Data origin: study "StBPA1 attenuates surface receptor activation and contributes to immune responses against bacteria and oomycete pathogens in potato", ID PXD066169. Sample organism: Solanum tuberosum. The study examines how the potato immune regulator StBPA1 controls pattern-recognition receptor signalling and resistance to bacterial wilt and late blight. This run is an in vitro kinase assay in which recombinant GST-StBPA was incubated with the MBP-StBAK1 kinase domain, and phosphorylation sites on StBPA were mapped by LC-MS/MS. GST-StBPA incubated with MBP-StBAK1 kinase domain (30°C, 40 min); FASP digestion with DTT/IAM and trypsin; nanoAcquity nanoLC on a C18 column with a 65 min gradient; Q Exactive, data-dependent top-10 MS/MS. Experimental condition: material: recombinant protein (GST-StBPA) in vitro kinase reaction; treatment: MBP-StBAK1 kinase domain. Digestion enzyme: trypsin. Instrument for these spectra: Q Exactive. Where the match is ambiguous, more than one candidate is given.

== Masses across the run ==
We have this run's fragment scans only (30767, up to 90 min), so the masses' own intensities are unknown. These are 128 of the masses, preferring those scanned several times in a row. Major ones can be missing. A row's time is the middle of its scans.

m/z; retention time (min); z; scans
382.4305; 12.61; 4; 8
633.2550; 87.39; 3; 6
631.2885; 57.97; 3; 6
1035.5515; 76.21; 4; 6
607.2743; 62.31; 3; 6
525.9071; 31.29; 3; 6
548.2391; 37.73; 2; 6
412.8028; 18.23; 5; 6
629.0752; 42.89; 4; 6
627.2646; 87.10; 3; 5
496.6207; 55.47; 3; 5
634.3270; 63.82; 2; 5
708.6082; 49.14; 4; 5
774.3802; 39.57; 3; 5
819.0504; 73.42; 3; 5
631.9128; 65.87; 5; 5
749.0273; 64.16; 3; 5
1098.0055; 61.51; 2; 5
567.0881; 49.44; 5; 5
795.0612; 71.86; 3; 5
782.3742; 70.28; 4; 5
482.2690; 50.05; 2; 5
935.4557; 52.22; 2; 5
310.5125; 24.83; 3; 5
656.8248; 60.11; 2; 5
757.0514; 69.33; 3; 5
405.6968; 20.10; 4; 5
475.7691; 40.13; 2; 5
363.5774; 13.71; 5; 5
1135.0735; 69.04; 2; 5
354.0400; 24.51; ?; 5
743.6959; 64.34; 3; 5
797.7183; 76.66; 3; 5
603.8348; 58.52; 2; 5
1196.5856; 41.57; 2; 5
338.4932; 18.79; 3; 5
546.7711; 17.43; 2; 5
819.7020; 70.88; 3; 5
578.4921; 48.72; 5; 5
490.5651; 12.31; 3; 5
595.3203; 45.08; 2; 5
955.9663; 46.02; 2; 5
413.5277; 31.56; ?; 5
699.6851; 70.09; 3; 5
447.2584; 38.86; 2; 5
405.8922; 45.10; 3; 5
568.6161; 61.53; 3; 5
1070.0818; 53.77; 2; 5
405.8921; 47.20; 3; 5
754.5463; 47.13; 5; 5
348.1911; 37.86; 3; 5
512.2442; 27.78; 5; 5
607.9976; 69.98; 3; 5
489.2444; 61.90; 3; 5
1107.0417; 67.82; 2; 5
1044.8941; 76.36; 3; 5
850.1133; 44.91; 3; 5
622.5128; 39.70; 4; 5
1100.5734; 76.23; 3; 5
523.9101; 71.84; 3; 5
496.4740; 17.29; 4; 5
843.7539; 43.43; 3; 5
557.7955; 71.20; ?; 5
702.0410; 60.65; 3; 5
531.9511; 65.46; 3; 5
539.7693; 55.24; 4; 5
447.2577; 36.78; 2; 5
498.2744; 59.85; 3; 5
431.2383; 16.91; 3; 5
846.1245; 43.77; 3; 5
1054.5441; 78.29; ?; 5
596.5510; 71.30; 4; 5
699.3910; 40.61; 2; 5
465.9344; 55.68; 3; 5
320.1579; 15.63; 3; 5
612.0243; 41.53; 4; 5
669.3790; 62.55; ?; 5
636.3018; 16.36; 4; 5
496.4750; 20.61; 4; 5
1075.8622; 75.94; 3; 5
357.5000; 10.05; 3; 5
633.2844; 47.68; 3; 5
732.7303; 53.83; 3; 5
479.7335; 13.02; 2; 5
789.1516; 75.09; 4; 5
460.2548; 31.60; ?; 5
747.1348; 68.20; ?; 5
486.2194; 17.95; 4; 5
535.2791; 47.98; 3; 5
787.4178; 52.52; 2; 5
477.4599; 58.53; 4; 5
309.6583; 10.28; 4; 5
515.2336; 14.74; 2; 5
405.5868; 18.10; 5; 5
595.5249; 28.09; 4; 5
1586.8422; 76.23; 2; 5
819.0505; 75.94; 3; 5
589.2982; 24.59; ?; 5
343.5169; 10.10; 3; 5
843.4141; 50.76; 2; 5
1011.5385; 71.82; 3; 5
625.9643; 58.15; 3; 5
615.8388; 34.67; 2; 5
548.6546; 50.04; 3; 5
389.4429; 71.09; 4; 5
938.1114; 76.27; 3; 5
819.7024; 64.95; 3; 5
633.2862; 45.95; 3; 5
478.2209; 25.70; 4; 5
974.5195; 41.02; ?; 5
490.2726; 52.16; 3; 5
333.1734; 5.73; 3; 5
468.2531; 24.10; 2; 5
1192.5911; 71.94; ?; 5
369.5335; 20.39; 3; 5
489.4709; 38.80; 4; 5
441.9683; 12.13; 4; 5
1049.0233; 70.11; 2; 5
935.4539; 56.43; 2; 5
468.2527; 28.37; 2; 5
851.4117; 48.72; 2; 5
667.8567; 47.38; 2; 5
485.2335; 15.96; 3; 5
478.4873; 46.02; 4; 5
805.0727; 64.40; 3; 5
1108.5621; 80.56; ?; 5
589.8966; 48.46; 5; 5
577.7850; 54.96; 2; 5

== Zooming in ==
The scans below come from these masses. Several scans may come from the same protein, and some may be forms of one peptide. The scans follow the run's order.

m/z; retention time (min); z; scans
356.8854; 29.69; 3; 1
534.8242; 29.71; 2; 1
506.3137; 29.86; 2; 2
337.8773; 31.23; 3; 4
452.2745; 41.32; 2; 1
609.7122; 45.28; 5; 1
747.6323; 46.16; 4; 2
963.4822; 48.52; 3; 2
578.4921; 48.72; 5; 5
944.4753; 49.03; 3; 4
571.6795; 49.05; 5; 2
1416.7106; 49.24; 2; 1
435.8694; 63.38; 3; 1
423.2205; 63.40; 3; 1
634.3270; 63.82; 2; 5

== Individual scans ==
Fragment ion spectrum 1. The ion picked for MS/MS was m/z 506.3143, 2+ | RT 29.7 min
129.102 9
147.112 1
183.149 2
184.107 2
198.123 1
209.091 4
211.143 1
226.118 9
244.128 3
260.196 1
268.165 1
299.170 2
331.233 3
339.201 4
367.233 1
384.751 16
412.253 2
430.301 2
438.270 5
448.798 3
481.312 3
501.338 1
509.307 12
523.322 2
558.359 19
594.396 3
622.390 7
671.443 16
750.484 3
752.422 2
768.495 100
What it could be:
- DKPLGAVALK, 99%
Matched peaks: 129.102 is y1-H2O, 147.112 is y1, 183.149 is int(PL-CO), 211.143 is int(PL), 226.118 is b2-H2O, 244.128 is b2, 260.196 is y2, 268.165 is int(PLG), 299.170 is int(GAVA), 331.233 is y3, 339.201 is int(PLGA), 384.751 is y8++, 430.301 is y4, 438.270 is int(PLGAV), 448.798 is y9++, 501.338 is y5, 509.307 is int(PLGAVA), 558.359 is y6, 671.443 is y7, 752.422 is b8, 768.495 is y8

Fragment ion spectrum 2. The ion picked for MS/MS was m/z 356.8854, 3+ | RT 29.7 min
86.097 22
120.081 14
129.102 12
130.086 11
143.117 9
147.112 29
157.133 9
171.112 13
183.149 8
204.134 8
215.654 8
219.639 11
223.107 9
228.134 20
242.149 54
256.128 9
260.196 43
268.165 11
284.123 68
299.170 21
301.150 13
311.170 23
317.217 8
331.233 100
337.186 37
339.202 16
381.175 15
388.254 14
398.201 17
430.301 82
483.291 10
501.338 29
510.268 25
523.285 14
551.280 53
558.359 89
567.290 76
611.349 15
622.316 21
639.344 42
What it could be:
- [Carbamidomethyl]-DKPLGAVALK, 35%
- DK[Carbamidomethyl]PLGAVALK, 35%
- D[Carbamidomethyl]KPLGAVALK, 5%
The peaks do not settle the modification site.
Matched peaks, assuming the first: 86.097 is imm. L/I, 129.102 is y1-H2O, 130.086 is y1-NH3, 143.117 is int(LG-CO), 147.112 is y1, 171.112 is int(LG), 215.654 is y4++, 228.134 is int(GAV), 242.149 is int(LGA), 260.196 is y2, 268.165 is int(PLG), 284.123 is b2-NH3, 299.170 is int(GAVA), 301.150 is b2, 311.170 is b6-H2O++, 331.233 is y3, 339.202 is int(PLGA), 381.175 is b3-NH3, 398.201 is b3, 430.301 is y4, 501.338 is y5, 551.280 is b5-NH3, 558.359 is y6, 611.349 is a6, 622.316 is b6-NH3, 639.344 is b6

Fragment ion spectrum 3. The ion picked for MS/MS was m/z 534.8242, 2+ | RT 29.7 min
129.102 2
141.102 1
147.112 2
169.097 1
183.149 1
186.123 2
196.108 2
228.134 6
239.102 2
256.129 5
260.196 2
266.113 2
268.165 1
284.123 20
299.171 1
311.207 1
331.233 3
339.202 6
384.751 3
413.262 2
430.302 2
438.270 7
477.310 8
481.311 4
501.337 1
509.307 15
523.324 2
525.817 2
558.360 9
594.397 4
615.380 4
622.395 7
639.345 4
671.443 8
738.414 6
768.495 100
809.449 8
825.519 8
Relative to scan 1, this peptide measures about 57.02 Da heavier. Shared peaks include scan 1's y2, y3, y4, y5, y6, y7, y8 and y8++. Shifted by that mass, divided by the ion's charge: scan 1's b8 to 809.449, y9++ to 477.310.
What it could be:
- DK[Carbamidomethyl]PLGAVALK, 70%
Matched peaks: 129.102 is y1-H2O, 147.112 is y1, 228.134 is int(GAV), 260.196 is y2, 268.165 is int(PLG), 284.123 is b2-NH3, 299.171 is int(GAVA), 331.233 is y3, 339.202 is int(PLGA), 384.751 is y8++, 430.302 is y4, 438.270 is int(PLGAV), 477.310 is y9++, 501.337 is y5, 509.307 is int(PLGAVA), 525.817 is precursor-H2O++, 558.360 is y6, 639.345 is b6, 671.443 is y7, 738.414 is b7, 768.495 is y8, 809.449 is b8

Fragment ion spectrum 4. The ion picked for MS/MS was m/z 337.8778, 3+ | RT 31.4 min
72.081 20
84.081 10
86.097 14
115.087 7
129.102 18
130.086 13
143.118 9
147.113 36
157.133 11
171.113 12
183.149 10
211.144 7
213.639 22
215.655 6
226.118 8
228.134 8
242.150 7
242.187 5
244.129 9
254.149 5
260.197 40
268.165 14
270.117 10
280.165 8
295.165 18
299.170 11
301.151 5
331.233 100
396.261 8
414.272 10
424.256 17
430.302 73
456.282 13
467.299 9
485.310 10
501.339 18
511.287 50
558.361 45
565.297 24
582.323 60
The same neutral mass as scan 1, in a different charge state, but 2 min later. Shared peaks include scan 1's b2, y1, y2, y3, y4, y5 and y6.
What it could be:
- DKPLGAVALK, 99%
Matched peaks: 72.081 is imm. V, 84.081 is imm. K-NH3, 86.097 is imm. L/I, 129.102 is y1-H2O, 130.086 is y1-NH3, 143.118 is int(LG-CO), 147.113 is y1, 171.113 is int(LG), 183.149 is int(PL-CO), 211.144 is int(PL), 215.655 is y4++, 226.118 is b2-H2O, 228.134 is int(GAV), 242.150 is int(LGA), 242.187 is y2-H2O, 244.129 is b2, 260.197 is y2, 268.165 is int(PLG), 299.170 is int(GAVA), 331.233 is y3, 396.261 is int(KPLG), 424.256 is b9-H2O++, 430.302 is y4, 501.339 is y5, 511.287 is b5, 558.361 is y6, 565.297 is b6-NH3, 582.323 is b6

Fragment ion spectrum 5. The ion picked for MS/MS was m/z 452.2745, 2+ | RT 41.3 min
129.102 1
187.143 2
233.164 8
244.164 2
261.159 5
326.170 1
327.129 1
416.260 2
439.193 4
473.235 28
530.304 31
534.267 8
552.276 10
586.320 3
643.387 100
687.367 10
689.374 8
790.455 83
What it could be:
- IFLNQIR, 30%
- LFLNQIR, 30%
- IFINQIR, 30%
Leucine and isoleucine cannot be told apart here.
Matched peaks, assuming the first: 233.164 is a2, 261.159 is b2, 416.260 is y3, 530.304 is y4, 643.387 is y5, 790.455 is y6

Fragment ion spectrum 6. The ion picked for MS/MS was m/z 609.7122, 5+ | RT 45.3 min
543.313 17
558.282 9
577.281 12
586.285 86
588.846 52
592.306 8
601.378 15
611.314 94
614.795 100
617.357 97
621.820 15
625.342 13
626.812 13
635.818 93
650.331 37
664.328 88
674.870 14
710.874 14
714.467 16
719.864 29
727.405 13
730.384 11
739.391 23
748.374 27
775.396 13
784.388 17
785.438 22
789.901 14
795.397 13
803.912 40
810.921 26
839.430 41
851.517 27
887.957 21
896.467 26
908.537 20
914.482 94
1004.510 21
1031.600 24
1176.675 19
What it could be:
- RKPQDHFFDVPAEED[Carbamidomethyl]PEVHLGQLKR, 30%
- RKPQDHFFDVPAEEDPEVH[Carbamidomethyl]LGQLKR, 5%
The peaks do not settle the modification site.
Source protein: non-specific serine/threonine protein kinase (SERK3A, A0A060IW76), if the peptide is right
Matched peaks, assuming the first: 577.281 is b9-H2O++, 586.285 is b9++, 588.846 is y10++, 592.306 is y15+++, 601.378 is y5, 625.342 is b5, 626.812 is b10-H2O++, 635.818 is b10++, 674.870 is y11++, 714.467 is y6, 719.864 is b12++, 730.384 is y12-H2O++, 739.391 is y12++, 784.388 is b13++, 795.397 is y13-NH3++, 803.912 is y13++, 839.430 is y14++, 851.517 is y7, 887.957 is y15++, 1176.675 is y10

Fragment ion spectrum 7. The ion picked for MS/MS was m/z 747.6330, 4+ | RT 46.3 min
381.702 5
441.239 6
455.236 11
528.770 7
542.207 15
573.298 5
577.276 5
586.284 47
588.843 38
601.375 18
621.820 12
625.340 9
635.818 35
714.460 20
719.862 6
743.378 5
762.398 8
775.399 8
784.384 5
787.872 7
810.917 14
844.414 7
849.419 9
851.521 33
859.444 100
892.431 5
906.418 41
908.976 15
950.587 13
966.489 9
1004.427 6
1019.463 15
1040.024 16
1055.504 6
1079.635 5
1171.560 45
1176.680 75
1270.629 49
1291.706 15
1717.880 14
What it could be:
- RKPQDHFFDVPAEEDPEVHLGQLKR, 99%
Source protein: non-specific serine/threonine protein kinase (SERK3A, A0A060IW76)
Matched peaks: 381.702 is b6++, 455.236 is b7++, 528.770 is b8++, 542.207 is int(PAEED), 573.298 is y15+++, 577.276 is b9-H2O++, 586.284 is b9++, 588.843 is y10++, 601.375 is y5, 625.340 is b5, 635.818 is b10++, 714.460 is y6, 719.862 is b12++, 743.378 is precursor-NH3++++, 762.398 is b6, 775.399 is y13++, 784.384 is b13++, 810.917 is y14++, 851.521 is y7, 859.444 is y15++, 892.431 is b7-NH3, 906.418 is b15++, 908.976 is y16++, 950.587 is y8, 966.489 is y17++, 1019.463 is b17++, 1040.024 is y18++, 1079.635 is y9, 1171.560 is b9, 1176.680 is y10, 1270.629 is b10, 1291.706 is y11, 1717.880 is y15

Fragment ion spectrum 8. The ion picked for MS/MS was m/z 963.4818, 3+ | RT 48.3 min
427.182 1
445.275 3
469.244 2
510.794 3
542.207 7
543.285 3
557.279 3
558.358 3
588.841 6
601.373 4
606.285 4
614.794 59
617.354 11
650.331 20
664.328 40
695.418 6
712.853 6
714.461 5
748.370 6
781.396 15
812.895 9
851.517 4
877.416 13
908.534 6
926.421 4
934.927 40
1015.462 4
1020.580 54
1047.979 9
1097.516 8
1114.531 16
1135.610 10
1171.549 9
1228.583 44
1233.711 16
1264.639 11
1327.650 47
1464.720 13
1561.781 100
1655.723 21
What it could be:
- RK[Carbamidomethyl]PQDHFFDVPAEEDPEVHLGQLK, 40%
- RKPQDH[Carbamidomethyl]FFDVPAEEDPEVHLGQLK, 25%
- RKPQD[Carbamidomethyl]HFFDVPAEEDPEVHLGQLK, 10%
The peaks do not settle the modification site.
Source protein: non-specific serine/threonine protein kinase (SERK3A, A0A060IW76), if the peptide is right
Matched peaks, assuming the first: 427.182 is int(PAEE), 445.275 is y4, 510.794 is y9++, 542.207 is int(PAEED), 557.279 is b8++, 558.358 is y5, 606.285 is b9-NH3++, 614.794 is b9++, 664.328 is b10++, 695.418 is y6, 712.853 is b11++, 748.370 is b12++, 781.396 is y14++, 812.895 is b13++, 877.416 is b14++, 926.421 is b15-NH3++, 934.927 is b15++, 1020.580 is y9, 1047.979 is b17++, 1097.516 is b18++, 1135.610 is y10, 1228.583 is b9, 1264.639 is y11, 1327.650 is b10, 1464.720 is y13, 1561.781 is y14

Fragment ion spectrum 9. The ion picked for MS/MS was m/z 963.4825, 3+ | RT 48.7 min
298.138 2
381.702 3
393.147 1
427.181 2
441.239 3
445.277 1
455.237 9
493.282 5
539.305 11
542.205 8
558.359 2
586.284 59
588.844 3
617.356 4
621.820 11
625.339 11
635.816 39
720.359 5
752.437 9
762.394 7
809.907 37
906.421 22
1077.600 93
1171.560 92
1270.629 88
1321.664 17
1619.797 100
What it could be:
- RKPQDHFFDVPAEEDPEVH[Carbamidomethyl]LGQLK, 40%
Source protein: non-specific serine/threonine protein kinase (SERK3A, A0A060IW76), if the peptide is right
Matched peaks: 298.138 is int(PAE), 381.702 is b6++, 427.181 is int(PAEE), 445.277 is y4, 455.237 is b7++, 493.282 is b4-NH3, 539.305 is y9++, 542.205 is int(PAEED), 558.359 is y5, 586.284 is b9++, 625.339 is b5, 635.816 is b10++, 752.437 is y6, 762.394 is b6, 809.907 is y14++, 906.421 is b15++, 1077.600 is y9, 1171.560 is b9, 1270.629 is b10, 1321.664 is y11

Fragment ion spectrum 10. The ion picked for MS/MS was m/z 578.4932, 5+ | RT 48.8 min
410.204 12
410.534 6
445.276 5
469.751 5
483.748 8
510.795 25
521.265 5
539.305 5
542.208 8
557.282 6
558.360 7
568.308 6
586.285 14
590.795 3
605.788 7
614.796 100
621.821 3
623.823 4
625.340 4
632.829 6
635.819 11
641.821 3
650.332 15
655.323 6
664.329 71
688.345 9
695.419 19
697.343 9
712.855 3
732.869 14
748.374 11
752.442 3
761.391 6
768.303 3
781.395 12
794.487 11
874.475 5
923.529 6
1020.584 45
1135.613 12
What it could be:
- RKPQDH[Carbamidomethyl]FFDVPAEEDPEVHLGQLK, 60%
- RK[Carbamidomethyl]PQDHFFDVPAEEDPEVHLGQLK, 10%
The peaks do not settle the modification site.
Source protein: non-specific serine/threonine protein kinase (SERK3A, A0A060IW76), if the peptide is right
Matched peaks, assuming the first: 410.204 is b9+++, 445.276 is y4, 483.748 is b7++, 510.795 is y9++, 521.265 is y14+++, 542.208 is int(PAEED), 557.282 is b8++, 558.360 is y5, 568.308 is y10++, 605.788 is b9-H2O++, 614.796 is b9++, 623.823 is y11-H2O++, 625.340 is b5, 632.829 is y11++, 655.323 is b10-H2O++, 664.329 is b10++, 688.345 is y12-H2O++, 695.419 is y6, 697.343 is y12++, 712.855 is b11++, 732.869 is y13++, 748.374 is b12++, 781.395 is y14++, 794.487 is y7, 923.529 is y8, 1020.584 is y9, 1135.613 is y10

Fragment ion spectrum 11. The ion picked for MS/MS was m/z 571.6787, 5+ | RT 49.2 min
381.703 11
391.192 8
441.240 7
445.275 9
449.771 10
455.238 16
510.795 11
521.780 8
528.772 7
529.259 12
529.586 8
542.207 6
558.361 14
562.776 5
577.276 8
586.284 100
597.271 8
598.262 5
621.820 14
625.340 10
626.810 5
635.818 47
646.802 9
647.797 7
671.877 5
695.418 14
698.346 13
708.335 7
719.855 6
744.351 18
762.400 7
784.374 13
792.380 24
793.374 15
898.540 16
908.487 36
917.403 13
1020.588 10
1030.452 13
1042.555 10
What it could be:
- RKPEDHFFDVPAEEDPEVHLGQLK with a sodium ion in place of a proton (+21.982 Da); the site is not settled, 40%
Source protein: non-specific serine/threonine protein kinase (SERK3A, A0A060IW76) (or a close relative), if the peptide is right
Matched peaks: 445.275 is y4, 510.795 is y9++, 529.259 is b8++, 558.361 is y5, 695.418 is y6, 708.335 is y12++, 792.380 is y14++, 1020.588 is y9

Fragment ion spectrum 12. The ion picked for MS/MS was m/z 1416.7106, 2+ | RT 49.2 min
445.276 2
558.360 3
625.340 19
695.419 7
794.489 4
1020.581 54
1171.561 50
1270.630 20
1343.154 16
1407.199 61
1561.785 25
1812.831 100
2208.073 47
What it could be:
- RKPQDHFFDVPAEEDPEVHLGQLK with an M+1 precursor, 90%
Source protein: non-specific serine/threonine protein kinase (SERK3A, A0A060IW76)
Matched peaks: 445.276 is y4, 558.360 is y5, 625.340 is b5, 695.419 is y6, 794.489 is y7, 1020.581 is y9, 1171.561 is b9, 1270.630 is b10, 1343.154 is b23++, 1407.199 is precursor-H2O++, 1561.785 is y14

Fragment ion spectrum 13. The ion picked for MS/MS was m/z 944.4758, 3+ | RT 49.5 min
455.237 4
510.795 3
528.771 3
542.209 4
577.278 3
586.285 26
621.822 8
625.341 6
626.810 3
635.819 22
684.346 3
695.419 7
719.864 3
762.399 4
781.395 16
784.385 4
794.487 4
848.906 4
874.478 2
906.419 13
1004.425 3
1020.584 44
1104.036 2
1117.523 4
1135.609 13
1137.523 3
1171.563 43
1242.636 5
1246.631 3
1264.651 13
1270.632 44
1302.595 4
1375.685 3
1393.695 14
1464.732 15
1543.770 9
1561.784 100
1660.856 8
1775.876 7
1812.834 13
Against scan 7, this peptide measures about 156.10 Da lighter. Recurring here: scan 7's b8++, b9, b9++, b10, b10++, b12++, b13++ and b15++. Shifted by that mass, divided by the ion's charge: scan 7's y7 to 695.419 (y6 here), y8 to 794.487 (y7 here), y10 to 1020.584 (y9 here), y10++ to 510.795 (y9++ here), y11 to 1135.609 (y10 here).
What it could be:
- RKPQDHFFDVPAEEDPEVHLGQLK, 99%
Source protein: non-specific serine/threonine protein kinase (SERK3A, A0A060IW76)
Matched peaks: 455.237 is b7++, 510.795 is y9++, 528.771 is b8++, 542.209 is int(PAEED), 577.278 is b9-H2O++, 586.285 is b9++, 625.341 is b5, 626.810 is b10-H2O++, 635.819 is b10++, 684.346 is b11++, 695.419 is y6, 719.864 is b12++, 762.399 is b6, 781.395 is y14++, 784.385 is b13++, 794.487 is y7, 848.906 is b14++, 906.419 is b15++, 1020.584 is y9, 1104.036 is y19++, 1135.609 is y10, 1137.523 is b19++, 1171.563 is b9, 1242.636 is a10, 1246.631 is y11-H2O, 1264.651 is y11, 1270.632 is b10, 1375.685 is y12-H2O, 1393.695 is y12, 1464.732 is y13, 1543.770 is y14-H2O, 1561.784 is y14, 1660.856 is y15, 1775.876 is y16

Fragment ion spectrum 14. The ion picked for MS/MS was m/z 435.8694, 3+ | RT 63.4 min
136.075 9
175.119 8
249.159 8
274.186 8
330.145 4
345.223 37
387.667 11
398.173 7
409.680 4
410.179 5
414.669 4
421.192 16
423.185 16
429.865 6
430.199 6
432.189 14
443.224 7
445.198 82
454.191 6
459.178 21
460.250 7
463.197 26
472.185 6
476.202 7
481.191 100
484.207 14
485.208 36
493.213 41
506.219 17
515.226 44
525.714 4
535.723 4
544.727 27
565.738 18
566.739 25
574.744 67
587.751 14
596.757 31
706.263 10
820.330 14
What it could be:
- LYPFTWDAVR with a calcium ion in place of two protons (+37.947 Da); the site is not settled, 90%
Matched peaks: 136.075 is imm. Y, 175.119 is y1, 249.159 is a2, 274.186 is y2, 345.223 is y3, 398.173 is y9+++, 429.865 is precursor-H2O+++, 430.199 is precursor-H2O+++ 13C, 506.219 is y8-H2O++, 515.226 is y8++, 587.751 is y9-H2O++, 596.757 is y9++

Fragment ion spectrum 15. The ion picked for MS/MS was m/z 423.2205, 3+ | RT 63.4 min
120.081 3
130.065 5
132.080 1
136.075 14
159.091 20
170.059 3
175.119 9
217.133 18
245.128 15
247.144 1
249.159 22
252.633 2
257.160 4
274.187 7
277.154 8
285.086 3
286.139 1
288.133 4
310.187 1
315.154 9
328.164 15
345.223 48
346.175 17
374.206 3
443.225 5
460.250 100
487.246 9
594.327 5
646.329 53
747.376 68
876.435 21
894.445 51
Relative to scan 14, the neutral mass is about 37.95 Da lighter. Shared peaks include that scan's y1, y2 and y3.
What it could be:
- LYPFTWDAVR, 99%
Matched peaks: 120.081 is imm. F, 136.075 is imm. Y, 159.091 is imm. W, 175.119 is y1, 217.133 is int(PF-CO), 245.128 is int(PF), 249.159 is a2, 257.160 is y2-NH3, 274.187 is y2, 277.154 is b2, 286.139 is int(DAV), 288.133 is int(TW), 315.154 is y5-NH3++, 328.164 is int(PFT-H2O), 345.223 is y3, 346.175 is int(PFT), 374.206 is b3, 443.225 is y4-NH3, 460.250 is y4, 487.246 is y8-H2O++, 646.329 is y5, 747.376 is y6, 876.435 is y7-H2O, 894.445 is y7

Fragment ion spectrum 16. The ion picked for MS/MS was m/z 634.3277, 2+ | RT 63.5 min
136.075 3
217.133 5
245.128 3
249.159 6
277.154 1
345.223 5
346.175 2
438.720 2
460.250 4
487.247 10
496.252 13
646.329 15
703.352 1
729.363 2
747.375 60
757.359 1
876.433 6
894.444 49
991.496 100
Same neutral mass as scan 15, in a different charge state and at about the same time. Shared peaks include that scan's b2, y3, y4, y5, y6 and y7.
What it could be:
- LYPFTWDAVR, 99%
Matched peaks: 136.075 is imm. Y, 217.133 is int(PF-CO), 245.128 is int(PF), 249.159 is a2, 277.154 is b2, 345.223 is y3, 346.175 is int(PFT), 438.720 is y7-H2O++, 460.250 is y4, 487.247 is y8-H2O++, 496.252 is y8++, 646.329 is y5, 729.363 is y6-H2O, 747.375 is y6, 876.433 is y7-H2O, 894.444 is y7, 991.496 is y8

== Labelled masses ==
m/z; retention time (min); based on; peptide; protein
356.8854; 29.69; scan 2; [Carbamidomethyl]-DKPLGAVALK (only a guess); -
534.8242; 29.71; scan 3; DK[Carbamidomethyl]PLGAVALK (uncertain); -
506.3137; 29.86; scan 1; DKPLGAVALK; -
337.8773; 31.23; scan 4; DKPLGAVALK; -
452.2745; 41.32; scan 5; IFLNQIR (I or L uncertain); -
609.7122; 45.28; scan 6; RKPQDHFFDVPAEED[Carbamidomethyl]PEVHLGQLKR (only a guess); SERK3A, if the peptide is right
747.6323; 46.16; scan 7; RKPQDHFFDVPAEEDPEVHLGQLKR; SERK3A
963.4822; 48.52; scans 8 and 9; RKPQDHFFDVPAEEDPEVH[Carbamidomethyl]LGQLK (only a guess); SERK3A, if the peptide is right
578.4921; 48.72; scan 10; RKPQDH[Carbamidomethyl]FFDVPAEEDPEVHLGQLK (uncertain); SERK3A, if the peptide is right
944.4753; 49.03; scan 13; RKPQDHFFDVPAEEDPEVHLGQLK; SERK3A
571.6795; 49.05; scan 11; RKPEDHFFDVPAEEDPEVHLGQLK plus a sodium ion in place of a proton (+21.982 Da), site not determined (only a guess); SERK3A (or a close relative), if the peptide is right
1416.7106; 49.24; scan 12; RKPQDHFFDVPAEEDPEVHLGQLK with an M+1 precursor; SERK3A
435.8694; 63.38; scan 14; LYPFTWDAVR plus a calcium ion in place of two protons (+37.947 Da), site not determined; -
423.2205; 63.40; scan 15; LYPFTWDAVR; -
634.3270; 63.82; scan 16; LYPFTWDAVR; -

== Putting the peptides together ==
- Scans 7, 12 and 13: 2 peptides of non-specific serine/threonine protein kinase (SERK3A, A0A060IW76). These scans cover residues 254-278 of its 615 residues. Scans 6, 8, 9, 10 and 11 may belong here too.